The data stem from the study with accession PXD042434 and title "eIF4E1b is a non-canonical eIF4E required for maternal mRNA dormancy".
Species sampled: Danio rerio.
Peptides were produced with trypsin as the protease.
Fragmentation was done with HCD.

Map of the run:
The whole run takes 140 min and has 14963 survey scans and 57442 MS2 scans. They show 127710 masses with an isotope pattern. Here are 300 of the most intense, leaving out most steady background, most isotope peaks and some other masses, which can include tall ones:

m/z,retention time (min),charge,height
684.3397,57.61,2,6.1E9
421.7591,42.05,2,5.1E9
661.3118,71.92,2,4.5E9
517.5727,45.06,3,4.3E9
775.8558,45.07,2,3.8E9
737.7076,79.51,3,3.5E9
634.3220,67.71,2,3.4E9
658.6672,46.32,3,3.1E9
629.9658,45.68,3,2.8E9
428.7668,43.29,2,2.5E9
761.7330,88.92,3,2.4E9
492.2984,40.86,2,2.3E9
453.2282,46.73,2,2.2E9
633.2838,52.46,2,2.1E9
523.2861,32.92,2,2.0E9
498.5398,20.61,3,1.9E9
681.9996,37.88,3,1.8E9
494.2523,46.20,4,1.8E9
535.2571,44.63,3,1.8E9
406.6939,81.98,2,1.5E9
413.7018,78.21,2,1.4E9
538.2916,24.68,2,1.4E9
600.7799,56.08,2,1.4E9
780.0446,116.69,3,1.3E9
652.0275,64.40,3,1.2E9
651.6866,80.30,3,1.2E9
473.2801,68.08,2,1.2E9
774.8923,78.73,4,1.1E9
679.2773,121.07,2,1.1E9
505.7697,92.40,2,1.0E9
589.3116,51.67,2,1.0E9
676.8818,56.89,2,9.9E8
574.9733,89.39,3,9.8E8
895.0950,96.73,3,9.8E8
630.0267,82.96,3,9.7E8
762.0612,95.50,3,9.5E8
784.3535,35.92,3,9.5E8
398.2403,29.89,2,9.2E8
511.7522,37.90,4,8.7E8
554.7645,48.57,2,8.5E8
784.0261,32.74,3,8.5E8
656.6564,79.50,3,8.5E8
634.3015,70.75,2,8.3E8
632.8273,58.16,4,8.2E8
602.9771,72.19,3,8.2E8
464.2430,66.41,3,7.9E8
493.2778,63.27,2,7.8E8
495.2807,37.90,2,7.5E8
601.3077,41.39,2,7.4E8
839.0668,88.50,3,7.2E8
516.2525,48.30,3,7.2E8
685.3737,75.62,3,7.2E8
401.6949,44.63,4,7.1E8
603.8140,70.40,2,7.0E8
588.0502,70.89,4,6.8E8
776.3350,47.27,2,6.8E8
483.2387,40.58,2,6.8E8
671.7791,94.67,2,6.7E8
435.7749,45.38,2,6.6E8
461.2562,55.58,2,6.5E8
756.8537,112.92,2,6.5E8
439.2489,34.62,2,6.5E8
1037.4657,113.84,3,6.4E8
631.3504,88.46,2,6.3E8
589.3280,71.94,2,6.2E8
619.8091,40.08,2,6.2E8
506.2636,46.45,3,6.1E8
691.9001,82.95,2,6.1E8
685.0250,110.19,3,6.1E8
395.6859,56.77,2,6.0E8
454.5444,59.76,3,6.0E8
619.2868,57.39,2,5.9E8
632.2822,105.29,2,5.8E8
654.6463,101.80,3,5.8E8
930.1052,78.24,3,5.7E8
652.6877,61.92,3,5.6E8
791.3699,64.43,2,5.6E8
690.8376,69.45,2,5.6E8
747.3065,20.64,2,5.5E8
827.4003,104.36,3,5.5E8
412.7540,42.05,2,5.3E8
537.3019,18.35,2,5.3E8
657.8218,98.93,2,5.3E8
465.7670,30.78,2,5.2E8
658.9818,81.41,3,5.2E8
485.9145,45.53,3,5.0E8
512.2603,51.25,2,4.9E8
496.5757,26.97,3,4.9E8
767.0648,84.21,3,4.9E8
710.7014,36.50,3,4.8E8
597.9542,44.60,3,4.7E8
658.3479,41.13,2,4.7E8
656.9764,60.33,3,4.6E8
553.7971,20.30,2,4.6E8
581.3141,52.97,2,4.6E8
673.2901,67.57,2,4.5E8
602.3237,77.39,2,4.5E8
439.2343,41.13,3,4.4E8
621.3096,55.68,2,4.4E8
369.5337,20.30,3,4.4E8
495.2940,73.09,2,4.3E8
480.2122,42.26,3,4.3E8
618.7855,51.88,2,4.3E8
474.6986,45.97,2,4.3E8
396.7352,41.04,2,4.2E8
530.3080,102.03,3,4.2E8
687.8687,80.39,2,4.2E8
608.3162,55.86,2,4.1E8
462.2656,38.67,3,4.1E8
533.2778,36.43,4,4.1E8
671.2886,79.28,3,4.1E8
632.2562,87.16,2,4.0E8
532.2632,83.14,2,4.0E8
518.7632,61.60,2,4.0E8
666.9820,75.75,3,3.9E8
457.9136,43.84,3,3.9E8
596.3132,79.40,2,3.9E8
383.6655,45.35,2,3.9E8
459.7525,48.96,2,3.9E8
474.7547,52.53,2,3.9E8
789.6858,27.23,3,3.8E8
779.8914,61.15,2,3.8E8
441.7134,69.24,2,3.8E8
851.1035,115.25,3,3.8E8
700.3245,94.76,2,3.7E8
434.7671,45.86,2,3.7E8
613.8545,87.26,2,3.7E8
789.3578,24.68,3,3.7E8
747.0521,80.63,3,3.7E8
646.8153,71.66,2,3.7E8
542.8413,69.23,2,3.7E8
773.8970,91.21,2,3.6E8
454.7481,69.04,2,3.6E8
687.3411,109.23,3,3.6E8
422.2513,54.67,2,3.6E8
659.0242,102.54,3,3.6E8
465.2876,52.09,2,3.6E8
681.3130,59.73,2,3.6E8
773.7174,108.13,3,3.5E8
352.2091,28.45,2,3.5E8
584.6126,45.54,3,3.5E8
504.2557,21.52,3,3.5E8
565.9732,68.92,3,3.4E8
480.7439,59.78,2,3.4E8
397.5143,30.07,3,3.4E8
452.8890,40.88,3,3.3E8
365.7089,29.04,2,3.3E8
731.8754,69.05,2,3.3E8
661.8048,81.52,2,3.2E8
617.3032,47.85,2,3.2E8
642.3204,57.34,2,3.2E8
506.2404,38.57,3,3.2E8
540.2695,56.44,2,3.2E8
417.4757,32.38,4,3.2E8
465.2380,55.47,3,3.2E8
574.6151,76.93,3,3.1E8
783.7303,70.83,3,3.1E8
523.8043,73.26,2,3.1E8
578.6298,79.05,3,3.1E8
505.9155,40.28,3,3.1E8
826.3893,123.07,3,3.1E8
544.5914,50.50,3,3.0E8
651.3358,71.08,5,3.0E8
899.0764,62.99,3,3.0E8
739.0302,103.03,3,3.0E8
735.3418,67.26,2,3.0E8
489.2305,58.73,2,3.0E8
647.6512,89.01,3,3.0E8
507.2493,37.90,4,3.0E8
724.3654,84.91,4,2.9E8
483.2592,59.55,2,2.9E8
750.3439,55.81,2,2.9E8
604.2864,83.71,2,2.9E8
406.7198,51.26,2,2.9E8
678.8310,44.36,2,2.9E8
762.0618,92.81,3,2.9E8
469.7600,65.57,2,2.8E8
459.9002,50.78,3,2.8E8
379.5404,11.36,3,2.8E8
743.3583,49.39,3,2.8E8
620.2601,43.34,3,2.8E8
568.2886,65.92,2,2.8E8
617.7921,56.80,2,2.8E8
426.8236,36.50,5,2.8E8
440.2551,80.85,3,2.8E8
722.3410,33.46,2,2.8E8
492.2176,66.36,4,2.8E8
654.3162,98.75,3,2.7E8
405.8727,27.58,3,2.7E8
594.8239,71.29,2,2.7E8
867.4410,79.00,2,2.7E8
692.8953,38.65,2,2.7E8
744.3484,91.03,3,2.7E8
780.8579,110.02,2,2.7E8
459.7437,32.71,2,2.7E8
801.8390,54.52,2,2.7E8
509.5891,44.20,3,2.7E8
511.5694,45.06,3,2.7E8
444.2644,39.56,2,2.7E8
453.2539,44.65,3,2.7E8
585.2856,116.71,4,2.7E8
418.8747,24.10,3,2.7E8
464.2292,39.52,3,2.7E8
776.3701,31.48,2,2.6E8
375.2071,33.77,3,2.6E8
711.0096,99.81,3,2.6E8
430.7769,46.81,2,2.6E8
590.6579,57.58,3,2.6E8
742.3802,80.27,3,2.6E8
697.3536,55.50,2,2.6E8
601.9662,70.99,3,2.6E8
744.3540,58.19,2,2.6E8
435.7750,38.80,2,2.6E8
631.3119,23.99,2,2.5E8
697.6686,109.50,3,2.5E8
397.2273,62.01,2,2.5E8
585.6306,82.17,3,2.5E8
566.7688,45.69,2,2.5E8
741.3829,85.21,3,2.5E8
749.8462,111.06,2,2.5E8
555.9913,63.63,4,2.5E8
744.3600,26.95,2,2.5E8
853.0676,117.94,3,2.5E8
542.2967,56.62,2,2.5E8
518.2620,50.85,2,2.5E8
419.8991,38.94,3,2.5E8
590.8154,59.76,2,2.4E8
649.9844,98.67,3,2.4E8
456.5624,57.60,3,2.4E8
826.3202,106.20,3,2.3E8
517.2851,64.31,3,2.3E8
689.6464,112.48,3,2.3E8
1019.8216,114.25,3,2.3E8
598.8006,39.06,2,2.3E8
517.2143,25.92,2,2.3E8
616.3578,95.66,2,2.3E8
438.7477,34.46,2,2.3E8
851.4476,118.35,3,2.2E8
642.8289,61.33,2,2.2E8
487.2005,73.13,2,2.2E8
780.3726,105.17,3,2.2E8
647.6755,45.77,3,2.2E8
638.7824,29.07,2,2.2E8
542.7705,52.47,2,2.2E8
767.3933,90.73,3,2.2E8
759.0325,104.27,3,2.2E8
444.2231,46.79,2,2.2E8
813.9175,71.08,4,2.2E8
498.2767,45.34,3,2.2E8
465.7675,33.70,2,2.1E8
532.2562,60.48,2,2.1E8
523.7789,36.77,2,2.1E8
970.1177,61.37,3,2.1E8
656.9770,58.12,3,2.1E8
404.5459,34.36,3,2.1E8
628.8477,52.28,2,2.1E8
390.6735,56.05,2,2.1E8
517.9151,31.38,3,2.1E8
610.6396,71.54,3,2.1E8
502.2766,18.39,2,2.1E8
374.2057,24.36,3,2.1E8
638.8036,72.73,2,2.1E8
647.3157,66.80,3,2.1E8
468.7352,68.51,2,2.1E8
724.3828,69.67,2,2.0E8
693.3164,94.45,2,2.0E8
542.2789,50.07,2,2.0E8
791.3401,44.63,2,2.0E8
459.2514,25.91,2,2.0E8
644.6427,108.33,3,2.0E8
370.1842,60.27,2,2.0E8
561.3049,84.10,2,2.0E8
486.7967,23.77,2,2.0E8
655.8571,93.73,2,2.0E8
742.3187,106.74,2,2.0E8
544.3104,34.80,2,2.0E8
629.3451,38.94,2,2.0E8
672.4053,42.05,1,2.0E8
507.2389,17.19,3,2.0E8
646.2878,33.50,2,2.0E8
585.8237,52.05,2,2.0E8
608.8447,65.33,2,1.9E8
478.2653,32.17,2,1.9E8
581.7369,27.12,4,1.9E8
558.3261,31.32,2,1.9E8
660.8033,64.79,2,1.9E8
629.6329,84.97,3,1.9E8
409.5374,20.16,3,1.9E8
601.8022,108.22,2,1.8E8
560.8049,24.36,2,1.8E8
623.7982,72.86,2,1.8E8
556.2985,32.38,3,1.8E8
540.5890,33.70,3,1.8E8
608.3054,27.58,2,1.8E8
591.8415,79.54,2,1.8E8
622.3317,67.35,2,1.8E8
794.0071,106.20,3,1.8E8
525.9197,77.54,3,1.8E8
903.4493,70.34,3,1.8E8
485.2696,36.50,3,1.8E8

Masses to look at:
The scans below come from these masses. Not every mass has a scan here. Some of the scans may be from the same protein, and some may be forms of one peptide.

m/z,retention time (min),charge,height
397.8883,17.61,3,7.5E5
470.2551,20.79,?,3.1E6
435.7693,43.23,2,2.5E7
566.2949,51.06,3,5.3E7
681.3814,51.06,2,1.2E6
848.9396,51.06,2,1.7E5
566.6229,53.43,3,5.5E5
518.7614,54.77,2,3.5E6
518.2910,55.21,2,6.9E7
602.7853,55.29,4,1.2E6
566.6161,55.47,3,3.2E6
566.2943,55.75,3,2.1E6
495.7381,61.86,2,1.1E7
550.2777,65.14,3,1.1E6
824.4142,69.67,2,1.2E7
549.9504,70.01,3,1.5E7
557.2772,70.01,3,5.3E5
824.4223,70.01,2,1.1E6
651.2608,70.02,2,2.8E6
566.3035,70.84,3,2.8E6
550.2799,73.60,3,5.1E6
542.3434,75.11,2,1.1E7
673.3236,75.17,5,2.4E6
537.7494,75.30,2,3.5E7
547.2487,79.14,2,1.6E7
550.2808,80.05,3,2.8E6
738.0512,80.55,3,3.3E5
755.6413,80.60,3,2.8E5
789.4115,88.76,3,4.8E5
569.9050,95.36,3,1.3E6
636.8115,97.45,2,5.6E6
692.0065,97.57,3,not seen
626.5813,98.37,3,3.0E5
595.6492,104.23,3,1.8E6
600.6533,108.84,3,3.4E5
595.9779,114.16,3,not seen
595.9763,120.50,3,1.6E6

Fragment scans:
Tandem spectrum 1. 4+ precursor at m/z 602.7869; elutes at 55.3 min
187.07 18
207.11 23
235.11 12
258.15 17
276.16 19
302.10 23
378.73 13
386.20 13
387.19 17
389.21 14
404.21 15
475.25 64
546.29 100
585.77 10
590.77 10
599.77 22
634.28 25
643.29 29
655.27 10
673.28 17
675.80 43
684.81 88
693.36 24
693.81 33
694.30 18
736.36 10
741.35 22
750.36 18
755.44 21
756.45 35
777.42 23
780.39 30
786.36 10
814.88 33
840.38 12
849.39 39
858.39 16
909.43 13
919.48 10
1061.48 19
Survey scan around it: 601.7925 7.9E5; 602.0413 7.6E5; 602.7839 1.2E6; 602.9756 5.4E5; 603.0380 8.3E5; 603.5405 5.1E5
Peak labels:
207.11,int. SF-CO
235.11,int. SF
258.15,y2-H2O
276.16,y2
386.20,y3-H2O
387.19,y3-NH3
404.21,y3
475.25,y4
546.29,y5
590.77,b10-H2O++
599.77,b10++
634.28,b11-H2O++
643.29,b11++
655.27,b5-H2O
673.28,b5
684.81,b12-H2O++
693.36,y6
693.81,b12++
741.35,b13-H2O++
750.36,b13++
780.39,y7
786.36,b6
814.88,b14++
849.39,b15-H2O++
858.39,b15++
909.43,y8
1061.48,b9
Shortlist:
#1 EEREELSSTHSTIESFAAQEK, 0.99
Protein: Luc7-like protein 3 isoform 1 (luc7l3, A1L1N4)

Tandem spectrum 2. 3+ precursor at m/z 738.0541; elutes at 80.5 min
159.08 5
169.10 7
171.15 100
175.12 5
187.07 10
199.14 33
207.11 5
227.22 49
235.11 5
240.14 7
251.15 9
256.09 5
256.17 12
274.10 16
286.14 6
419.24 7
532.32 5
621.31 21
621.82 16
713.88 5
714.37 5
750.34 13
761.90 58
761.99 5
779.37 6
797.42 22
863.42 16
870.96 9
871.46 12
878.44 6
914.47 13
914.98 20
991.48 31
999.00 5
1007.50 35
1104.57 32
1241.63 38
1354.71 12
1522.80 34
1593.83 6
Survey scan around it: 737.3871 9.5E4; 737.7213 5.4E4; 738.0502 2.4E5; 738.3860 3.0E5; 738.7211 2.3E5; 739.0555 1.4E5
Peak labels:
159.08,int. TG
169.10,int. AP
171.15,a2
175.12,y1
187.07,int. GE
199.14,b2
207.11,int. SF-CO
235.11,int. SF
240.14,int. APA
251.15,int. LH
256.09,int. GES-H2O
256.17,b3
274.10,int. GES
286.14,int. VGE
419.24,int. PALH
532.32,int. PALHL
750.34,y7
761.90,y14++
797.42,y15++
863.42,y8
870.96,y16++
871.46,y16++ iso1
914.47,y17++
914.98,y17++ iso1
991.48,y9
999.00,y19-NH3++
1007.50,y19++
1104.57,y10
1241.63,y11
1354.71,y12
1522.80,y14
1593.83,y15
Shortlist:
#1 VVGESFAPALHLQLENSTGSR, 0.99
Protein: Serine palmitoyltransferase 1 (sptlc1, Q502G6)

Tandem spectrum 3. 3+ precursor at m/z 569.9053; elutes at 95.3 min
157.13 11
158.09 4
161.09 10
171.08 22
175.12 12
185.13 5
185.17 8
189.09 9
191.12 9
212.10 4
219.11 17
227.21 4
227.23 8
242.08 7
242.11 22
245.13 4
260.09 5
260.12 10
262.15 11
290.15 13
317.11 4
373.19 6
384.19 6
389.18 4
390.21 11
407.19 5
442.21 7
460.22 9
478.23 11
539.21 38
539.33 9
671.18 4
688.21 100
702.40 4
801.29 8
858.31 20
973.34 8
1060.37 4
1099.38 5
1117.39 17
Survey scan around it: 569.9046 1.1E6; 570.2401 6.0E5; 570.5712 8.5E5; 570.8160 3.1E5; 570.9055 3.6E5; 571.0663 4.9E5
Peak labels:
157.13,int. AI-CO
158.09,y1-NH3
161.09,a2
171.08,b2-H2O
175.12,y1
185.13,int. AI
189.09,b2
191.12,int. AF-CO
219.11,int. AF
242.08,int. GSD-H2O
242.11,b3-H2O
245.13,y2-NH3
260.09,int. GSD
260.12,b3
262.15,y2
290.15,int. AFA
317.11,int. GSDG
373.19,y3-NH3
389.18,b4-H2O
390.21,y3
407.19,b4
460.22,b5-H2O
478.23,b5
539.21,y4
671.18,y5-NH3
688.21,y5
801.29,y6
858.31,y7
973.34,y8
1060.37,y9
1099.38,y10-H2O
1117.39,y10
Shortlist:
#1 STAFAIGSDGLC[+45.9877]C[+45.9877]QSR, 0.90
Protein: ATP-dependent RNA helicase (ddx1, F1R2L8)

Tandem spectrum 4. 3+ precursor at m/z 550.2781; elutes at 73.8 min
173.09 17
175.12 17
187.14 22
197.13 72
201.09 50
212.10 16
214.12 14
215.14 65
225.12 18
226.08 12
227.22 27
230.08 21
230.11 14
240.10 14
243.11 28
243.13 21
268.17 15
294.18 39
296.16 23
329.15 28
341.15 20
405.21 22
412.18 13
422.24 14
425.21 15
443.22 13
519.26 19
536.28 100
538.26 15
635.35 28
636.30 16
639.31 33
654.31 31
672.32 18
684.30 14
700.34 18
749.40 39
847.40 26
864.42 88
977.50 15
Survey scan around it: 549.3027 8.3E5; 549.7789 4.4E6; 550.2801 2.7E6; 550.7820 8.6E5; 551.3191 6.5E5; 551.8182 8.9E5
Peak labels:
173.09,int. AE-CO
201.09,int. AE
212.10,int. QT-H2O
214.12,int. NV
215.14,a2
225.12,b2-H2O
230.08,int. N[Deamidated]N
230.11,int. QT
243.11,int. NQ
243.13,b2
294.18,y2
296.16,b3-H2O
329.15,int. AEQ
405.21,y3-NH3
422.24,y3
425.21,b4-H2O
443.22,b4
519.26,y4-NH3
536.28,y4
635.35,y5
654.31,b6-H2O
672.32,b6
749.40,y6
847.40,y7-NH3
864.42,y7
977.50,y8
Shortlist:
#1 ELAEQTLN[Deamidated]NVNQFK, 0.98
Protein: ATP-dependent RNA helicase (ddx1, F1R2L8)

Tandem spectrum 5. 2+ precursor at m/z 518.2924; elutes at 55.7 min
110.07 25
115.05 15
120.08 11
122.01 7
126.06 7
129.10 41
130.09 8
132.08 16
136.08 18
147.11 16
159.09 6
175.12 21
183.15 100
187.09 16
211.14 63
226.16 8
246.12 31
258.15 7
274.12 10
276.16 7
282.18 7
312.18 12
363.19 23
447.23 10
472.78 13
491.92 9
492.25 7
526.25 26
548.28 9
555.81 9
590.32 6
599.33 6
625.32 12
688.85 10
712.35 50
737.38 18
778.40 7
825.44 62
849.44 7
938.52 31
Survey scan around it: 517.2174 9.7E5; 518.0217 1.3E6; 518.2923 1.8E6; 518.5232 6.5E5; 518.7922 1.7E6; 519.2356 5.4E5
Peak labels:
129.10,y1-H2O
130.09,y1-NH3
136.08,immonium Y
147.11,y1
183.15,a2
211.14,b2
258.15,y2-H2O
276.16,y2
363.19,y3
526.25,y4
625.32,y5
712.35,y6
825.44,y7
938.52,y8
Shortlist:
#1 PLISVYSEK, 0.90
#2 IPLSRMYR, 0.05

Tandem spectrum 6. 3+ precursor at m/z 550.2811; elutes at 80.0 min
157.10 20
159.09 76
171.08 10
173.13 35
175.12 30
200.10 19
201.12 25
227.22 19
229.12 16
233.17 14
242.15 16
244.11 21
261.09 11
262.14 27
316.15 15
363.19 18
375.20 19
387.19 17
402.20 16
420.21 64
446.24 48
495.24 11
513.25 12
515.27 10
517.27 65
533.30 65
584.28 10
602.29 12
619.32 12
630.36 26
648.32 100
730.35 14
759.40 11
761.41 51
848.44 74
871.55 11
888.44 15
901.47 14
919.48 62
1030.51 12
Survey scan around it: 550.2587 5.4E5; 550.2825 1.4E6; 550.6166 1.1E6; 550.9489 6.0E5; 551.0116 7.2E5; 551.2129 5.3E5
Peak labels:
157.10,b2
159.09,immonium W
173.13,int. SL-CO
200.10,int. AQ
201.12,int. SL
229.12,int. LD
244.11,int. GW
262.14,y2
316.15,y6-NH3++
363.19,y3
387.19,int. ASLD
402.20,y4-H2O
420.21,y4
513.25,b5-H2O
515.27,y10-H2O++
533.30,y5
584.28,b6-H2O
602.29,b6
648.32,y6
730.35,b7
761.41,y7
848.44,y8
901.47,y9-H2O
919.48,y9
1030.51,y10-NH3
Shortlist:
#1 VGWSTAQASLDLGTDK, 0.99
Protein: ATP-dependent RNA helicase (ddx1, F1R2L8)

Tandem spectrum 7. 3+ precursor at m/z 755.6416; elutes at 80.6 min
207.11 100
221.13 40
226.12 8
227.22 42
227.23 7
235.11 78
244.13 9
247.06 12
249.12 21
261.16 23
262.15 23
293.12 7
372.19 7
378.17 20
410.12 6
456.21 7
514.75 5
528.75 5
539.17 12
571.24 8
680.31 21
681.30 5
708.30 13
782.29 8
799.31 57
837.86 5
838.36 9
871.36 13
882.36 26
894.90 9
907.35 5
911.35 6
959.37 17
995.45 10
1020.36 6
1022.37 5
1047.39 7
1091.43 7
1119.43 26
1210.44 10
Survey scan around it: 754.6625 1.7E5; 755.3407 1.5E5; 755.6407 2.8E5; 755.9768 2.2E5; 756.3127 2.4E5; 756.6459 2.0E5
Peak labels:
207.11,a2
235.11,b2
244.13,y2-NH3
247.06,int. PC[+45.9877]
261.16,y2
293.12,int. YE
372.19,y3-H2O
410.12,int. PC[+45.9877]Y
456.21,int. PDKD
539.17,int. PC[+45.9877]YE
571.24,int. PDKDD
708.30,int. PDKDDH
782.29,y6-NH3
799.31,y6
959.37,y15++
1047.39,y8
1210.44,y9
Shortlist:
#1 SFIPDKDDHYC[+45.9877]VPC[+45.9877]YENK, 0.90
Protein: Four and a half LIM domains protein 3 (fhl3a, E7EZP9)

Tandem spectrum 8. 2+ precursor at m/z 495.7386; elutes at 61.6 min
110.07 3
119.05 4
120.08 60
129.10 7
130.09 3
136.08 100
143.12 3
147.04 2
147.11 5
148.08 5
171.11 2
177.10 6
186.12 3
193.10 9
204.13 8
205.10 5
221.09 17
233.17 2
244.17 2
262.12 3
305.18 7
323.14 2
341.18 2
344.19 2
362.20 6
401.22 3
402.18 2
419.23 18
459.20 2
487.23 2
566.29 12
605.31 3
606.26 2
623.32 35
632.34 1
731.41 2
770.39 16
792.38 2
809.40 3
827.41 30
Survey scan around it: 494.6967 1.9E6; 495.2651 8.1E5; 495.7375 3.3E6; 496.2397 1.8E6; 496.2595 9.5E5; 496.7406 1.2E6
Peak labels:
120.08,immonium F
129.10,y1-H2O
130.09,y1-NH3
136.08,immonium Y
147.11,y1
177.10,int. GF-CO
186.12,y2-H2O
193.10,a2
204.13,y2
205.10,int. GF
221.09,b2
262.12,int. GFG
305.18,y3
344.19,y4-H2O
362.20,y4
401.22,y5-H2O
419.23,y5
487.23,precursor-NH3++
566.29,y6
605.31,y7-H2O
623.32,y7
770.39,y8
809.40,y9-H2O
827.41,y9
Shortlist:
#1 YGFGFGGTGK, 0.99
Protein: ATP-dependent RNA helicase (ddx1, F1R2L8)

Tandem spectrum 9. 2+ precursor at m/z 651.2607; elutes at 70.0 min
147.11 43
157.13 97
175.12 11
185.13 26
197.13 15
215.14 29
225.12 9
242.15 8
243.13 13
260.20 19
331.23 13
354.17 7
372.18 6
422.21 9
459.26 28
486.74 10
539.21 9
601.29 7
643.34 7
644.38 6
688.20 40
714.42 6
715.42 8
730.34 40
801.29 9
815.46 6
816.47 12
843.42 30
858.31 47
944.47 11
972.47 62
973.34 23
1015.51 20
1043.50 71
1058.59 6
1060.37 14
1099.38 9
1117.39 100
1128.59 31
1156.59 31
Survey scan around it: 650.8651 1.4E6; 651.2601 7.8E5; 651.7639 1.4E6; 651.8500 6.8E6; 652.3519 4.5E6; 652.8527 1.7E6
Against scan 3, the neutral mass is about 406.19 Da lighter. The peaks in common include scan 3's y1, y4, y5, y6, y7, y8, y9 and y10.
Peak labels:
157.13,a2
175.12,y1
185.13,b2
242.15,b3
539.21,y4
688.20,y5
801.29,y6
858.31,y7
973.34,y8
1060.37,y9
1099.38,y10-H2O
1117.39,y10
Shortlist:
#1 AIGSDGLC[+45.9877]C[+45.9877]QSR, 0.90
Protein: ATP-dependent RNA helicase (ddx1, F1R2L8)

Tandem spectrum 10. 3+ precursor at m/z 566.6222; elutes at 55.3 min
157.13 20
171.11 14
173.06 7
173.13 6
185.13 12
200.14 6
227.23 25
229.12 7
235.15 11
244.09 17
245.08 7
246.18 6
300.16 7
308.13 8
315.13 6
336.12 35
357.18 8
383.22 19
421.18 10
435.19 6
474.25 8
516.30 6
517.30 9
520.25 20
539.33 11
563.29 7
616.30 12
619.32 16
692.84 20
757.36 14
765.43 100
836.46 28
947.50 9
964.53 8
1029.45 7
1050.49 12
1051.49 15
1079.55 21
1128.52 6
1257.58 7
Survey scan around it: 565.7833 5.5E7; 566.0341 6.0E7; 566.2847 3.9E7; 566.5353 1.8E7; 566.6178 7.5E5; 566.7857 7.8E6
Peak labels:
157.13,int. AL-CO
171.11,int. VA
173.06,b2
173.13,y3++
185.13,int. AL
229.12,int. LN[Deamidated]
244.09,int. N[Deamidated]Q
246.18,y2
300.16,int. ALN[Deamidated]
308.13,a3
315.13,int. N[Deamidated]QA
336.12,b3
357.18,int. LN[Deamidated]Q
383.22,y7++
421.18,int. PEGH
435.19,b4
474.25,y9-NH3++
520.25,int. PEGHV
539.33,y5
619.32,b6
765.43,y7
836.46,y8
947.50,y9-NH3
964.53,y9
1079.55,y10
Shortlist:
#1 DGYVALN[Deamidated]QAPEGHVVK, 0.95
Protein: ATP-dependent RNA helicase (ddx1, F1R2L8)

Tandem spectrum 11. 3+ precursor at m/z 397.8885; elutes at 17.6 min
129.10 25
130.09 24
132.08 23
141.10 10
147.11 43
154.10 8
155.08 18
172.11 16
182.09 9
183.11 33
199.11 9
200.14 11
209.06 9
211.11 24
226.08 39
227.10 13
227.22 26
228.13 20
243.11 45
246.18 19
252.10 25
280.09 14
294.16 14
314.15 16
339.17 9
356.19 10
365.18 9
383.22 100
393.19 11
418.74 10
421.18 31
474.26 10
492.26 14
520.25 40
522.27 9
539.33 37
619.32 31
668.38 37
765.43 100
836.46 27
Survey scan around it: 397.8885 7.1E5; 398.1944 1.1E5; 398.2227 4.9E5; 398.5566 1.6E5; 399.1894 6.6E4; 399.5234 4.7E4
Compared with scan 10, this peptide measures about 506.20 Da lighter. Recurring here: scan 10's y2, y5, y7, y7++ and y8.
Peak labels:
129.10,y1-H2O
130.09,y1-NH3
147.11,y1
199.11,int. PE-CO
200.14,a2
211.11,b2-NH3
227.10,int. PE
228.13,b2
243.11,int. NQ
246.18,y2
294.16,int. GHV
314.15,int. NQA
339.17,b3-NH3
356.19,b3
383.22,y7++
418.74,y8++
421.18,int. PEGH
474.26,y9-NH3++
520.25,int. PEGHV
539.33,y5
619.32,int. PEGHVV
668.38,y6
765.43,y7
836.46,y8
Shortlist:
#1 LNQAPEGHVVK, 0.99
Protein: ATP-dependent RNA helicase (ddx1, F1R2L8)

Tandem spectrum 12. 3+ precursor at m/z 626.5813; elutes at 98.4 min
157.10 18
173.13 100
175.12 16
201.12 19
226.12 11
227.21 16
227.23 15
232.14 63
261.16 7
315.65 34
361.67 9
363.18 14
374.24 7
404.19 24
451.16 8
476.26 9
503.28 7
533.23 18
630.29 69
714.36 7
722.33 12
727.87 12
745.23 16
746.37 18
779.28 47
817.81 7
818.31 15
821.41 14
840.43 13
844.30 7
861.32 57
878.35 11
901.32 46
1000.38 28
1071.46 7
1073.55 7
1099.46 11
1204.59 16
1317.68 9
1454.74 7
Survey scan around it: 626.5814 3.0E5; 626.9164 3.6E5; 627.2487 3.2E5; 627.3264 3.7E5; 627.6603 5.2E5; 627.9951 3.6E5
Peak labels: no ion series assigned
Shortlist: no confident match
Several fragments fit a peptide of similar m/z: TVPQHIMDVINEELNK (3+, m/z 627.33): b2 201.12, y2 261.16, y3 374.24, y4 503.28, y6 746.37, y9 1073.55, y10 1204.59, y12 1454.74

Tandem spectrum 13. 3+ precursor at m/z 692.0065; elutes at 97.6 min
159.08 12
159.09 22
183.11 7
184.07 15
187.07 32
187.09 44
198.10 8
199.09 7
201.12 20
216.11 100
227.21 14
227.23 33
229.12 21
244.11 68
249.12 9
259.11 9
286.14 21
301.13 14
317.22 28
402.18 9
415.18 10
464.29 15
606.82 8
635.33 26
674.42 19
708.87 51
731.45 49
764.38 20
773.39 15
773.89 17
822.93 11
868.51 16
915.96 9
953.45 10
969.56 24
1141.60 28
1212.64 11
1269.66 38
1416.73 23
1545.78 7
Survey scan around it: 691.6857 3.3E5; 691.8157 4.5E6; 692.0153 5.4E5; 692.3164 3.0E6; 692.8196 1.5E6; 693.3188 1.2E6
Peak labels:
159.08,int. GE-CO
159.09,immonium W
187.07,int. GE
201.12,int. EV-CO
216.11,a2
229.12,int. EV
244.11,b2
286.14,int. GEV
301.13,b3
317.22,y3
415.18,int. GEVE
464.29,y4
606.82,y12++
635.33,y13++
674.42,y6
708.87,y14++
731.45,y7
764.38,y15-H2O++
773.39,y15++
773.89,y15++ iso1
822.93,y16++
868.51,y8
915.96,y18++
969.56,y9
1141.60,y11
1212.64,y12
1269.66,y13
1416.73,y14
1545.78,y15
Shortlist:
#1 GWGEVEFGAGDTHGPLFGLK, 0.99
Protein: DnaJ homolog subfamily C member 11 (dnajc11a, Q802X9)

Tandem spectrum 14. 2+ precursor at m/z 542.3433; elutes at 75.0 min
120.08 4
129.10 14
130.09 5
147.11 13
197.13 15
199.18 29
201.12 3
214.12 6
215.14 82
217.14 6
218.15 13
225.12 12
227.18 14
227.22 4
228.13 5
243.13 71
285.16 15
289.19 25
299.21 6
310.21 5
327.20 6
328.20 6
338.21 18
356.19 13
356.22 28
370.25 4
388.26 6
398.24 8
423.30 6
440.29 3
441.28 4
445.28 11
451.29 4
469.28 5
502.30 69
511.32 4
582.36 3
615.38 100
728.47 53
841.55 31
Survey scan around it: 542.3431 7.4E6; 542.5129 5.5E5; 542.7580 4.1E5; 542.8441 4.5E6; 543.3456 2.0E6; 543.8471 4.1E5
Peak labels:
129.10,y1-H2O
130.09,y1-NH3
147.11,y1
199.18,int. LL-CO
201.12,y2-NH3
214.12,int. GGV
215.14,a2
218.15,y2
225.12,b2-H2O
227.18,int. LL
228.13,int. IGG
243.13,b2
285.16,int. GGVA
289.19,y3
327.20,int. IGGV
338.21,b3-H2O
356.22,b3
370.25,y4-H2O
388.26,y4
445.28,y5
451.29,b4-H2O
502.30,y6
615.38,y7
728.47,y8
841.55,y9
Shortlist:
#1 ELLIIGGVAAK, 0.99
Protein: ATP-dependent RNA helicase (ddx1, F1R2L8)

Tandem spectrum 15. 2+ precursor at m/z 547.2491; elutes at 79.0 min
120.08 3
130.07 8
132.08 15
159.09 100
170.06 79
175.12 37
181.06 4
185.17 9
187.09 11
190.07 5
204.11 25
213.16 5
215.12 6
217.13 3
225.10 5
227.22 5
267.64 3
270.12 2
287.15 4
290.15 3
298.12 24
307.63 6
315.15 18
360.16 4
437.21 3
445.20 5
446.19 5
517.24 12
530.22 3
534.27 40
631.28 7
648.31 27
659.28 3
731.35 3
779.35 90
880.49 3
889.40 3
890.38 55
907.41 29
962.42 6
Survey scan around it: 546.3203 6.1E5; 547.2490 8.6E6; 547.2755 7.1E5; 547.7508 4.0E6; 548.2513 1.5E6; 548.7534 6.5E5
Peak labels:
120.08,immonium F
159.09,immonium W
175.12,y1
267.64,y4++
287.15,a2
290.15,y2
298.12,b2-NH3
315.15,b2
360.16,int. PFD
437.21,y3
445.20,y7-H2O++
446.19,b3
517.24,y4-NH3
534.27,y4
631.28,y5-NH3
648.31,y5
779.35,y6
889.40,y7-H2O
890.38,y7-NH3
907.41,y7
Shortlist:
#1 WQMNPFDR, 0.99
Protein: ATP-dependent RNA helicase (ddx1, F1R2L8)

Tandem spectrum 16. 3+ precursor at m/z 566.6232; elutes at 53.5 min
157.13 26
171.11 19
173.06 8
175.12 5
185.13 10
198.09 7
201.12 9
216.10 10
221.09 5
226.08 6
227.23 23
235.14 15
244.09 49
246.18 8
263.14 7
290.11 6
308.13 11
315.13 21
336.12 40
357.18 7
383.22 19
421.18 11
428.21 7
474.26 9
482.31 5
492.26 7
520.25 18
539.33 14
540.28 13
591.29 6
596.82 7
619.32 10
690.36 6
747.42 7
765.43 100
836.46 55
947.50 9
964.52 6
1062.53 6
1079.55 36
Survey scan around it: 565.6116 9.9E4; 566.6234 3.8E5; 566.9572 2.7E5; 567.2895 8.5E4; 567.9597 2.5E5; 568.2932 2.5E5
The same precursor as scan 10, but 2 min earlier. Shared peaks include that scan's b3, y2, y5, y7, y7++, y8, y9 and y10.
Peak labels:
157.13,int. AL-CO
171.11,int. VA
173.06,b2
185.13,int. AL
216.10,int. N[Deamidated]Q-CO
221.09,int. GY
235.14,int. YV-CO
244.09,int. N[Deamidated]Q
246.18,y2
263.14,int. YV
308.13,a3
315.13,int. N[Deamidated]QA
336.12,b3
357.18,int. LN[Deamidated]Q
383.22,y7++
421.18,int. PEGH
428.21,int. ALN[Deamidated]Q
482.31,y4
520.25,int. PEGHV
539.33,y5
540.28,y10++
596.82,y11++
619.32,int. PEGHVV
747.42,y7-H2O
765.43,y7
836.46,y8
947.50,y9-NH3
964.52,y9
1062.53,y10-NH3
1079.55,y10
Shortlist:
#1 DGYVALN[Deamidated]QAPEGHVVK, 0.85
#2 DGYVALNQ[Deamidated]APEGHVVK, 0.10
Protein: ATP-dependent RNA helicase (ddx1, F1R2L8)

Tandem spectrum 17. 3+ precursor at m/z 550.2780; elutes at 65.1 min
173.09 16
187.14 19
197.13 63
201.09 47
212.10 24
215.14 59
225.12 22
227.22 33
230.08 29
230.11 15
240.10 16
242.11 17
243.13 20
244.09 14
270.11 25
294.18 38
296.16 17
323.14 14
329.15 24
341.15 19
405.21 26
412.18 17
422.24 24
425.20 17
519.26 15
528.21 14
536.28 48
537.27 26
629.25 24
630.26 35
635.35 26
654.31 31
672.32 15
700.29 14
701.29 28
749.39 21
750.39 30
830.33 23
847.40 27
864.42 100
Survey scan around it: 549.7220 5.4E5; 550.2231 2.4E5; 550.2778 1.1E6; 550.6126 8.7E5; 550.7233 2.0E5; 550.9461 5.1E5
Peak labels:
173.09,int. AE-CO
201.09,int. AE
212.10,int. QT-H2O
215.14,a2
225.12,b2-H2O
230.08,int. NN[Deamidated]
230.11,int. QT
243.13,b2
294.18,y2
296.16,b3-H2O
329.15,int. AEQ
405.21,y3-NH3
422.24,y3
425.20,b4-H2O
519.26,y4-NH3
536.28,y4
635.35,y5
654.31,b6-H2O
672.32,b6
750.39,y6
847.40,y7-NH3
864.42,y7
Shortlist:
#1 ELAEQTLNN[Deamidated]VNQFK, 0.50
#2 ELAEQTLN[Deamidated]NVNQFK, 0.50
Protein: ATP-dependent RNA helicase (ddx1, F1R2L8)

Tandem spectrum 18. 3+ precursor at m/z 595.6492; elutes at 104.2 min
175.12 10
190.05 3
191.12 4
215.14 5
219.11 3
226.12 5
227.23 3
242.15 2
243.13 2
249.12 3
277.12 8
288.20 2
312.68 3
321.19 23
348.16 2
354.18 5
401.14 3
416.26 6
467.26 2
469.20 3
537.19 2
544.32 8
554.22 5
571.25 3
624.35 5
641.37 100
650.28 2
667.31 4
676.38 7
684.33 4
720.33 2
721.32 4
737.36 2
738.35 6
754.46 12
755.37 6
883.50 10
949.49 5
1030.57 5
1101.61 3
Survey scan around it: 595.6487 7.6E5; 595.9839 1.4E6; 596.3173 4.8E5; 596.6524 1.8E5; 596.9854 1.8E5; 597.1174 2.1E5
Peak labels:
175.12,y1
191.12,int. AF-CO
215.14,int. EI-CO
219.11,int. AF
226.12,int. PQ
242.15,int. QL
243.13,int. EI
249.12,int. FE-CO
277.12,int. FE
288.20,y2
312.68,y5-NH3++
321.19,y5++
348.16,int. AFE
354.18,int. PQQ
401.14,b4
416.26,y3
467.26,int. IPQQ
544.32,y4
554.22,b6-NH3
571.25,b6
624.35,y5-NH3
641.37,y5
667.31,b7-NH3
684.33,b7
737.36,b8-H2O
738.35,b8-NH3
754.46,y6
755.37,b8
883.50,y7
1030.57,y8
1101.61,y9
Shortlist:
#1 NGNDLGLAFEIPQQLR, 0.99
Protein: ATP-dependent RNA helicase (ddx1, F1R2L8)

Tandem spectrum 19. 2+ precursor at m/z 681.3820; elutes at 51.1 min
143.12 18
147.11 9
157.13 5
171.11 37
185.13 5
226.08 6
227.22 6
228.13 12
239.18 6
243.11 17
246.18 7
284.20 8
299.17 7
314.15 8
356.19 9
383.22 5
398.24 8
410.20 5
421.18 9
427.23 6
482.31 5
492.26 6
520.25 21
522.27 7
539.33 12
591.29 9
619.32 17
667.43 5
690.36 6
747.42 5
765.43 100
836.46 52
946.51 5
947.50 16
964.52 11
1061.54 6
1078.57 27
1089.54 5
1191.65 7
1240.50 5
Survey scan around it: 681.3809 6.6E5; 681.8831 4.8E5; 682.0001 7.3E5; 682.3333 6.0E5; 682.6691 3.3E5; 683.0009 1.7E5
Relative to scan 11, the neutral mass is about 170.11 Da heavier. Recurring here: that scan's y1, y2, y5, y7, y7++ and y8. Shifted by that mass: scan 11's b2 to 398.24 (b4 here).
Peak labels:
143.12,a2
147.11,y1
157.13,int. AL-CO
171.11,b2
185.13,int. AL
228.13,int. LN
243.11,int. NQ
246.18,y2
284.20,b3
299.17,int. ALN
314.15,int. NQA
356.19,int. LNQ
383.22,y7++
398.24,b4
421.18,int. PEGH
427.23,int. ALNQ
482.31,y4
520.25,int. PEGHV
539.33,y5
619.32,int. PEGHVV
747.42,y7-H2O
765.43,y7
836.46,y8
946.51,y9-H2O
947.50,y9-NH3
964.52,y9
1061.54,y10-NH3
1078.57,y10
1191.65,y11
Shortlist:
#1 VALNQAPEGHVVK, 0.99
Protein: ATP-dependent RNA helicase (ddx1, F1R2L8)

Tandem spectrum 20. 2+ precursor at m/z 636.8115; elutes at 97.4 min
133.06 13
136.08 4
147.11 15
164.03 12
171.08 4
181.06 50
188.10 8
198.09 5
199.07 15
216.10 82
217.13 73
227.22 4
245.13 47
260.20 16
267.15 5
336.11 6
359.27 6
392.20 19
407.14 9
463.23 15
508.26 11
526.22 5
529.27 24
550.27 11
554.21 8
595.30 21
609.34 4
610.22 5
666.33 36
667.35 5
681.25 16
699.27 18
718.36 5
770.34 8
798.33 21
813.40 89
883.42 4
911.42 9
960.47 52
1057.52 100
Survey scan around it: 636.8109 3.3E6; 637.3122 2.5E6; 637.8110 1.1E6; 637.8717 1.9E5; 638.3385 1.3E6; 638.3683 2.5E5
Peak labels:
147.11,y1
188.10,a2
198.09,b2-H2O
199.07,b2-NH3
216.10,b2
217.13,int. PF-CO
245.13,int. PF
260.20,y2
336.11,int. SC[+45.9877]V
359.27,y3
392.20,int. PFF
407.14,int. ASC[+45.9877]V
463.23,int. PFFA
508.26,y4
529.27,y9++
550.27,int. PFFAS
595.30,y5
666.33,y6
699.27,int. PFFASC[+45.9877]
813.40,y7
960.47,y8
1057.52,y9
Shortlist:
#1 SQPFFASC[+45.9877]VLK, 0.90
Protein: ATP-dependent RNA helicase (ddx1, F1R2L8)

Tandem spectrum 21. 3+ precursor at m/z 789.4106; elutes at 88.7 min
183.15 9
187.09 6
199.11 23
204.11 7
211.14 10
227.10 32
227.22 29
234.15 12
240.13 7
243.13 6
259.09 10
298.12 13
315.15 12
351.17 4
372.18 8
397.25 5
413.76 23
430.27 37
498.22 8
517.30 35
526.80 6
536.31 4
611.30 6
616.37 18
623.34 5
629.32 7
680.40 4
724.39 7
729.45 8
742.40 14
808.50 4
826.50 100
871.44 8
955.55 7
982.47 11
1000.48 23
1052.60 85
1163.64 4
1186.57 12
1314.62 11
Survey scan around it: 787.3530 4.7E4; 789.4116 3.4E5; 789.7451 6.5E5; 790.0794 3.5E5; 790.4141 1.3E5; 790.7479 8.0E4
Peak labels:
183.15,int. PL-CO
199.11,int. PE-CO
211.14,int. PL
227.10,int. PE
234.15,y2
240.13,b2-H2O
243.13,int. EL
259.09,int. EE
315.15,int. WQ
372.18,int. EEL
397.25,int. PLVS
413.76,y8++
430.27,y4
498.22,b4-H2O
517.30,y5
526.80,y10++
536.31,int. PEPLV
611.30,b5-H2O
616.37,y6
623.34,int. PEPLVS
629.32,b5
724.39,b6-H2O
729.45,y7
742.40,b6
808.50,y8-H2O
826.50,y8
871.44,b7
955.55,y9
982.47,b8-H2O
1000.48,b8
1052.60,y10
1163.64,y11-NH3
1186.57,b9
1314.62,b10
Shortlist:
#1 EKEELIEEWQPEPLVSPVSK, 0.99
Protein: Serine palmitoyltransferase 1 (sptlc1, Q502G6)

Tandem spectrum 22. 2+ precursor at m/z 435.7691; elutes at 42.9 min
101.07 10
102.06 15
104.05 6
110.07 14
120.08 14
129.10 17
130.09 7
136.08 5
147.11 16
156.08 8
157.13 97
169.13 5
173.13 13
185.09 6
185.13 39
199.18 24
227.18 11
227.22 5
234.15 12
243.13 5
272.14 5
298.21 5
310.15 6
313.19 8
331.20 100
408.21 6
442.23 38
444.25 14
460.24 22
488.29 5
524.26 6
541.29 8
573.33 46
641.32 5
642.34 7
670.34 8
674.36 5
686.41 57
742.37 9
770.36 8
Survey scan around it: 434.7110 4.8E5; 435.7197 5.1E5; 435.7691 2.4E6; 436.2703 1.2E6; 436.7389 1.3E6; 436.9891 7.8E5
Peak labels:
102.06,immonium E
129.10,y1-H2O
130.09,y1-NH3
147.11,y1
157.13,a2
185.09,int. PS
185.13,b2
199.18,int. LI-CO
227.18,int. LI
234.15,y2
243.13,int. IE
298.21,b3
313.19,y3-H2O
331.20,y3
442.23,y4-H2O
460.24,y4
573.33,y5
686.41,y6
Shortlist:
#1 ALIIEPSK, 0.99
Protein: ATP-dependent RNA helicase (ddx1, F1R2L8)

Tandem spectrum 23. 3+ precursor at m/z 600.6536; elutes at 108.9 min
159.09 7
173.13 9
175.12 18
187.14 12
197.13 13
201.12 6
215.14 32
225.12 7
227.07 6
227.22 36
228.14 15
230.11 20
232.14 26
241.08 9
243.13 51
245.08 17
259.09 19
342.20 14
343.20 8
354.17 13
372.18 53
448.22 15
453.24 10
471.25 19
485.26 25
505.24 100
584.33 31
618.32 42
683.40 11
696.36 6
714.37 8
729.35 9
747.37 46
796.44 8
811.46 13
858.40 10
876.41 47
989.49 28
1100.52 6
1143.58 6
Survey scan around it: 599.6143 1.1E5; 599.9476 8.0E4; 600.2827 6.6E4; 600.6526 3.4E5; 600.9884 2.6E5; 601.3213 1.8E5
Peak labels:
175.12,y1
215.14,a2
225.12,b2-H2O
228.14,int. VQ
232.14,y2
241.08,int. EE-H2O
243.13,b2
259.09,int. EE
342.20,int. ELV
354.17,b3-H2O
372.18,b3
448.22,y4
471.25,int. EELV
485.26,b4
505.24,y5
584.33,b5
618.32,y6
683.40,b6
729.35,y7-H2O
747.37,y7
811.46,b7
858.40,y8-H2O
876.41,y8
989.49,y9
1100.52,y10-NH3
Shortlist:
#1 IEELVVQIEELGSEGR, 0.99
Protein: Luc7-like protein 3 isoform 1 (luc7l3, A1L1N4)

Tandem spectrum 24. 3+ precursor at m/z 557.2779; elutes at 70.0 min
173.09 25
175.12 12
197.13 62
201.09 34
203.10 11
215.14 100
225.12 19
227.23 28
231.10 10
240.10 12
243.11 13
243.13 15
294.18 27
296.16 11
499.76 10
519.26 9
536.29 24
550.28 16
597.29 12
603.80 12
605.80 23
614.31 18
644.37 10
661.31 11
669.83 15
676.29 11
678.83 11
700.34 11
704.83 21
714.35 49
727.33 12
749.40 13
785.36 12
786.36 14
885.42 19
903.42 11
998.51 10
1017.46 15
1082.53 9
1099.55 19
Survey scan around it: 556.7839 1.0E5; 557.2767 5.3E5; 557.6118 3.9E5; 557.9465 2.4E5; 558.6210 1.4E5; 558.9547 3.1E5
Peak labels: no ion series assigned
Shortlist: none found

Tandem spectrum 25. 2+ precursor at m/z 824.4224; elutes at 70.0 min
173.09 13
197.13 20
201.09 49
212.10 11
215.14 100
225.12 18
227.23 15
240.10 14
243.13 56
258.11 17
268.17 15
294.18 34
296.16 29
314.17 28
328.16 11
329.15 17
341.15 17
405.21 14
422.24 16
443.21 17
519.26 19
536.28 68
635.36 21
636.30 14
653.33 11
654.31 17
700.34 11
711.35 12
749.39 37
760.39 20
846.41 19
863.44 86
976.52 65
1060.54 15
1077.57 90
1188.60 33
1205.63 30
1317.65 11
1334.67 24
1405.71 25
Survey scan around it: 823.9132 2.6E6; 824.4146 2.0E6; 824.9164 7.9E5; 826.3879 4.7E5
Compared with scan 4, the neutral mass is about 0.98 Da lighter. The peaks in common include that scan's b2, b4, y2, y3, y4, y5 and y6. Moved by the same mass: that scan's y7 to 863.44, y8 to 976.52.
Peak labels:
173.09,int. AE-CO
201.09,int. AE
215.14,a2
225.12,b2-H2O
240.10,int. EQ-H2O
243.13,b2
258.11,int. EQ
294.18,y2
296.16,b3-H2O
314.17,b3
328.16,int. NNV
329.15,int. AEQ
405.21,y3-NH3
422.24,y3
443.21,b4
519.26,y4-NH3
536.28,y4
635.36,y5
654.31,b6-H2O
749.39,y6
846.41,y7-NH3
863.44,y7
976.52,y8
1060.54,y9-NH3
1077.57,y9
1188.60,y10-NH3
1205.63,y10
1317.65,y11-NH3
1334.67,y11
1405.71,y12
Shortlist:
#1 ELAEQTLNNVNQFK, 0.99
Protein: ATP-dependent RNA helicase (ddx1, F1R2L8)

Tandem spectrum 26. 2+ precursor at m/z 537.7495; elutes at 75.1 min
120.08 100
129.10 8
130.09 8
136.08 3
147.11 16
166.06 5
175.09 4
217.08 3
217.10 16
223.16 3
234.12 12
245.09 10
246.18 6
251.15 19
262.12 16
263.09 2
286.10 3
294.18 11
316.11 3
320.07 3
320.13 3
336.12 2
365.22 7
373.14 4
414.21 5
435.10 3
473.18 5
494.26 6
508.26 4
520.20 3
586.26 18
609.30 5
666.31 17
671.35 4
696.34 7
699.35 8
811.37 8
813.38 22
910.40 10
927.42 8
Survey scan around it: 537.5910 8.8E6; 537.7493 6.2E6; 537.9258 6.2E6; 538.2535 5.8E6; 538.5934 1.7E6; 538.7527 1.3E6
Peak labels:
120.08,immonium F
129.10,y1-H2O
130.09,y1-NH3
147.11,y1
234.12,a2
245.09,b2-NH3
262.12,b2
294.18,y2
316.11,int. DEA
320.13,int. FGD
365.22,y3
373.14,int. GDEA
494.26,y4
666.31,y6
813.38,y7
910.40,y8-NH3
927.42,y8
Shortlist:
#1 FNFGDEAFK, 0.99
Protein: ATP-dependent RNA helicase (ddx1, F1R2L8)

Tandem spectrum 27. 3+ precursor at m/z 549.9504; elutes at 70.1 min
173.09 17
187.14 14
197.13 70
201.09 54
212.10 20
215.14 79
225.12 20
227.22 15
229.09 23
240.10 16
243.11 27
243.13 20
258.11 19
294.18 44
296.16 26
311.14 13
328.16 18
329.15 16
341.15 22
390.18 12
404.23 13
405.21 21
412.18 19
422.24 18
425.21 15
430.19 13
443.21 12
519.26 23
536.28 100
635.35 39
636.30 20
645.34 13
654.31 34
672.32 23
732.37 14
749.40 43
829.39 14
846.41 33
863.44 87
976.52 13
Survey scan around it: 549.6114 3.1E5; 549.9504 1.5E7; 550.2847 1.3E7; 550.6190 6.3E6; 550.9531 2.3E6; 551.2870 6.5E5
The same neutral mass as scan 25, in a different charge state and at about the same time. Shared peaks include that scan's b4, y2, y3, y4, y5, y6, y7 and y8.
Peak labels:
173.09,int. AE-CO
201.09,int. AE
215.14,a2
225.12,b2-H2O
229.09,int. NN
240.10,int. EQ-H2O
243.11,int. NQ
243.13,b2
258.11,int. EQ
294.18,y2
296.16,b3-H2O
311.14,int. AEQ-H2O
328.16,int. NNV
329.15,int. AEQ
390.18,int. NQF
404.23,y3-H2O
405.21,y3-NH3
422.24,y3
425.21,b4-H2O
430.19,int. AEQT
443.21,b4
519.26,y4-NH3
536.28,y4
635.35,y5
654.31,b6-H2O
672.32,b6
732.37,y6-NH3
749.40,y6
846.41,y7-NH3
863.44,y7
976.52,y8
Shortlist:
#1 ELAEQTLNNVNQFK, 0.99
Protein: ATP-dependent RNA helicase (ddx1, F1R2L8)

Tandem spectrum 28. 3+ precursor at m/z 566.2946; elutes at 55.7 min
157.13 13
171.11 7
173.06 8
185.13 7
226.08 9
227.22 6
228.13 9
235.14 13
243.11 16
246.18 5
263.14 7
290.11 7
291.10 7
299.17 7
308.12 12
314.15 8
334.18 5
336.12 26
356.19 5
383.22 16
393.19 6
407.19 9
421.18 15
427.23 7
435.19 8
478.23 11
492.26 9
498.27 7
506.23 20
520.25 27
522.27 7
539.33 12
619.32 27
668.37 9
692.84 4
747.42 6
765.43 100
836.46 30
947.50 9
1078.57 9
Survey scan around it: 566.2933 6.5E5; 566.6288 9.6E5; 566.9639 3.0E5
Against scan 10, the neutral mass is about 0.98 Da lighter. Recurring here: scan 10's b2, b3, b4, y2, y5, y7, y7++ and y8. Shifted by that mass: scan 10's y10 to 1078.57.
Peak labels:
157.13,int. AL-CO
171.11,int. VA
173.06,b2
185.13,int. AL
228.13,int. LN
235.14,int. YV-CO
243.11,int. NQ
246.18,y2
263.14,int. YV
299.17,int. ALN
308.12,a3
314.15,int. NQA
334.18,int. YVA
336.12,b3
356.19,int. LNQ
383.22,y7++
407.19,a4
421.18,int. PEGH
427.23,int. ALNQ
435.19,b4
478.23,a5
506.23,b5
520.25,int. PEGHV
539.33,y5
619.32,int. PEGHVV
668.37,y6
747.42,y7-H2O
765.43,y7
836.46,y8
947.50,y9-NH3
1078.57,y10
Shortlist:
#1 DGYVALNQAPEGHVVK, 0.99
Protein: ATP-dependent RNA helicase (ddx1, F1R2L8)

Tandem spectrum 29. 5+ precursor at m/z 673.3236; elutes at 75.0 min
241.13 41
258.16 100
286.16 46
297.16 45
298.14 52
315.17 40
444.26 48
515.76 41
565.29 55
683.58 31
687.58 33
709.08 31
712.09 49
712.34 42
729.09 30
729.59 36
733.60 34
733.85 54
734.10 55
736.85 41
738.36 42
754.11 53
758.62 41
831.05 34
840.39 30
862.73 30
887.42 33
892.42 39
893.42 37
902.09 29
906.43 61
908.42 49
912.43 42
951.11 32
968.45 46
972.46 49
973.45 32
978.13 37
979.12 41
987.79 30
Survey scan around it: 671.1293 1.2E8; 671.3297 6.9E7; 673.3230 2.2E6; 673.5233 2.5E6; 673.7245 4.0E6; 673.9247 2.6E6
Peak labels: no ion series assigned
Shortlist: none found

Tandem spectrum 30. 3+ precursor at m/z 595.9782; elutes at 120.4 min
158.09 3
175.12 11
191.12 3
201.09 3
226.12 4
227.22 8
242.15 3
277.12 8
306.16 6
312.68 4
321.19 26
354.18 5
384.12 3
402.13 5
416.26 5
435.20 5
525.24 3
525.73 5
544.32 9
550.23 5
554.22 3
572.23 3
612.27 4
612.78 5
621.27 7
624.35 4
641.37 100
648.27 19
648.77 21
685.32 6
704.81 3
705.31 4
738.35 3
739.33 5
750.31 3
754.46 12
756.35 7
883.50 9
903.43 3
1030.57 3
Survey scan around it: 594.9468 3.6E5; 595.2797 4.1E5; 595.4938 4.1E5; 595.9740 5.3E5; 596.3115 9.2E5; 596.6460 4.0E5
Compared with scan 18, the neutral mass is about 0.99 Da heavier. Recurring here: that scan's y1, y3, y4, y5, y5++, y6, y7 and y8. Moved by the same mass: scan 18's b4 to 402.13, b6 to 572.23, b7 to 685.32, b8 to 756.35.
Peak labels:
158.09,y1-NH3
175.12,y1
226.12,int. PQ
242.15,int. QL
277.12,int. FE
312.68,y5-NH3++
321.19,y5++
354.18,int. PQQ
384.12,b4-H2O
402.13,b4
416.26,y3
544.32,y4
554.22,b6-H2O
572.23,b6
624.35,y5-NH3
641.37,y5
685.32,b7
738.35,b8-H2O
739.33,b8-NH3
754.46,y6
756.35,b8
883.50,y7
903.43,b9
1030.57,y8
Shortlist:
#1 N[Deamidated]GNDLGLAFEIPQQLR, 0.85
#2 NGN[Deamidated]DLGLAFEIPQQLR, 0.10
Protein: ATP-dependent RNA helicase (ddx1, F1R2L8)

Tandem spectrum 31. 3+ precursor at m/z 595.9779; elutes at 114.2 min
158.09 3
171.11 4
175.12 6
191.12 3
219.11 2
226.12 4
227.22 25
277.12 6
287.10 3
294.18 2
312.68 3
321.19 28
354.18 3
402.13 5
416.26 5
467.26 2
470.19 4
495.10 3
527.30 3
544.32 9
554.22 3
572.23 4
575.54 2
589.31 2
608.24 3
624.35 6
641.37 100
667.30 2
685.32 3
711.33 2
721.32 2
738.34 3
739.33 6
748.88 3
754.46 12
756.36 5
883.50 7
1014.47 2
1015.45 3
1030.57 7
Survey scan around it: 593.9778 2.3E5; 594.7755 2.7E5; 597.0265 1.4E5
Same precursor as scan 30, but 6 min earlier. Recurring here: scan 30's y1, y3, y4, y5, y5++, y6, y7 and y8.
Peak labels:
158.09,y1-NH3
171.11,int. LG
175.12,y1
191.12,int. AF-CO
219.11,int. AF
226.12,int. PQ
277.12,int. FE
287.10,b3
312.68,y5-NH3++
321.19,y5++
354.18,int. PQQ
402.13,b4
416.26,y3
467.26,int. IPQQ
527.30,y4-NH3
544.32,y4
554.22,b6-H2O
572.23,b6
624.35,y5-NH3
641.37,y5
667.30,b7-H2O
685.32,b7
738.34,b8-H2O
739.33,b8-NH3
754.46,y6
756.36,b8
883.50,y7
1030.57,y8
Shortlist:
#1 N[Deamidated]GNDLGLAFEIPQQLR, 0.90
#2 NGN[Deamidated]DLGLAFEIPQQLR, 0.05
Protein: ATP-dependent RNA helicase (ddx1, F1R2L8)

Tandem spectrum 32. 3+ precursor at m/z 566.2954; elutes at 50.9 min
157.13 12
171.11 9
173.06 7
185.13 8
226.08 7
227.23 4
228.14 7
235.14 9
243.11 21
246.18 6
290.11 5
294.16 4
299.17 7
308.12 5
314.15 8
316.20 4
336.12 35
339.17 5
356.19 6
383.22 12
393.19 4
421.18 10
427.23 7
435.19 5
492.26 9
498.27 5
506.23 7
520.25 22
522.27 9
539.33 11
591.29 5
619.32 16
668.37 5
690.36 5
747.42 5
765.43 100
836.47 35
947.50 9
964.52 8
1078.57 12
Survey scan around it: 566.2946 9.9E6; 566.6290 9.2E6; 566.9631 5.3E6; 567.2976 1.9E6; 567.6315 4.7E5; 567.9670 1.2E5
Same precursor as scan 28, but 5 min earlier. Shared peaks include that scan's b5, y2, y5, y6, y7, y7++, y8 and y10.
Peak labels:
157.13,int. AL-CO
171.11,int. VA
173.06,b2
185.13,int. AL
228.14,int. LN
243.11,int. NQ
246.18,y2
294.16,int. GHV
299.17,int. ALN
308.12,a3
314.15,int. NQA
336.12,b3
356.19,int. LNQ
383.22,y7++
421.18,int. PEGH
427.23,int. ALNQ
435.19,b4
506.23,b5
520.25,int. PEGHV
539.33,y5
619.32,int. PEGHVV
668.37,y6
747.42,y7-H2O
765.43,y7
836.47,y8
947.50,y9-NH3
964.52,y9
1078.57,y10
Shortlist:
#1 DGYVALNQAPEGHVVK, 0.99
Protein: ATP-dependent RNA helicase (ddx1, F1R2L8)

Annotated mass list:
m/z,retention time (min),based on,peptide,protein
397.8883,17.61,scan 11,LNQAPEGHVVK,ddx1
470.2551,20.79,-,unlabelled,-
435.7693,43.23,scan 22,ALIIEPSK,ddx1
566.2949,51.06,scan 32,DGYVALNQAPEGHVVK,ddx1
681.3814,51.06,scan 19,VALNQAPEGHVVK,ddx1
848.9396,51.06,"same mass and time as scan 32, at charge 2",DGYVALNQAPEGHVVK,ddx1
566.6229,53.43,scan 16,DGYVALN[Deamidated]QAPEGHVVK (site uncertain),ddx1
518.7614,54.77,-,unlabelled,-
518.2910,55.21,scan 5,PLISVYSEK,-
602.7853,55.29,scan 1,EEREELSSTHSTIESFAAQEK,luc7l3
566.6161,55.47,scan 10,DGYVALN[Deamidated]QAPEGHVVK,ddx1
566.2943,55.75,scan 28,DGYVALNQAPEGHVVK,ddx1
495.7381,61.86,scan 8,YGFGFGGTGK,ddx1
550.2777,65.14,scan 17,ELAEQTLNN[Deamidated]VNQFK (site uncertain),ddx1
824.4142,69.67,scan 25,ELAEQTLNNVNQFK,ddx1
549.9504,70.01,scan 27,ELAEQTLNNVNQFK,ddx1
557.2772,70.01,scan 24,unlabelled,-
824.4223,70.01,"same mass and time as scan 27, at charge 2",ELAEQTLNNVNQFK,ddx1
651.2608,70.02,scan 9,AIGSDGLC[+45.9877]C[+45.9877]QSR,ddx1
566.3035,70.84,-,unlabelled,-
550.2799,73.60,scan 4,ELAEQTLN[Deamidated]NVNQFK,ddx1
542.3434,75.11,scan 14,ELLIIGGVAAK,ddx1
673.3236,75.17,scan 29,unlabelled,-
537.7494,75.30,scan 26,FNFGDEAFK,ddx1
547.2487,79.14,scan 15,WQMNPFDR,ddx1
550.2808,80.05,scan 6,VGWSTAQASLDLGTDK,ddx1
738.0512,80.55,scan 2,VVGESFAPALHLQLENSTGSR,sptlc1
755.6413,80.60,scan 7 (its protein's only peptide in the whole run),SFIPDKDDHYC[+45.9877]VPC[+45.9877]YENK,fhl3a (rests on one peptide)
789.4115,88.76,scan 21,EKEELIEEWQPEPLVSPVSK,sptlc1
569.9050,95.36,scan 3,STAFAIGSDGLC[+45.9877]C[+45.9877]QSR,ddx1
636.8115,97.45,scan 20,SQPFFASC[+45.9877]VLK,ddx1
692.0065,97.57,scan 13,GWGEVEFGAGDTHGPLFGLK,dnajc11a
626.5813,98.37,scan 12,unlabelled,-
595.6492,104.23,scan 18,NGNDLGLAFEIPQQLR,ddx1
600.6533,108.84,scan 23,IEELVVQIEELGSEGR,luc7l3
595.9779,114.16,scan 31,N[Deamidated]GNDLGLAFEIPQQLR (site uncertain),ddx1
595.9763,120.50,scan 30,N[Deamidated]GNDLGLAFEIPQQLR (site uncertain),ddx1

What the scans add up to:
- Scans 1 and 23: 2 peptides of Luc7-like protein 3 isoform 1 (luc7l3, A1L1N4). These scans cover residues 136-151 and 167-187 of its 465 residues.
- Scans 2 and 21: 2 peptides of Serine palmitoyltransferase 1 (sptlc1, Q502G6). These scans cover residues 55-74 and 384-404 of its 472 residues.
- Scans 3, 4, 6, 8, 9, 10, 11, 14, 15, 16, 17, 18, 19, 20, 22, 25, 26, 27, 28, 30, 31 and 32: 14 peptides of ATP-dependent RNA helicase (ddx1, F1R2L8). These scans cover residues 91-114, 147-172, 208-234, 240-248, 253-268, 289-310 and 320-330 of its 740 residues.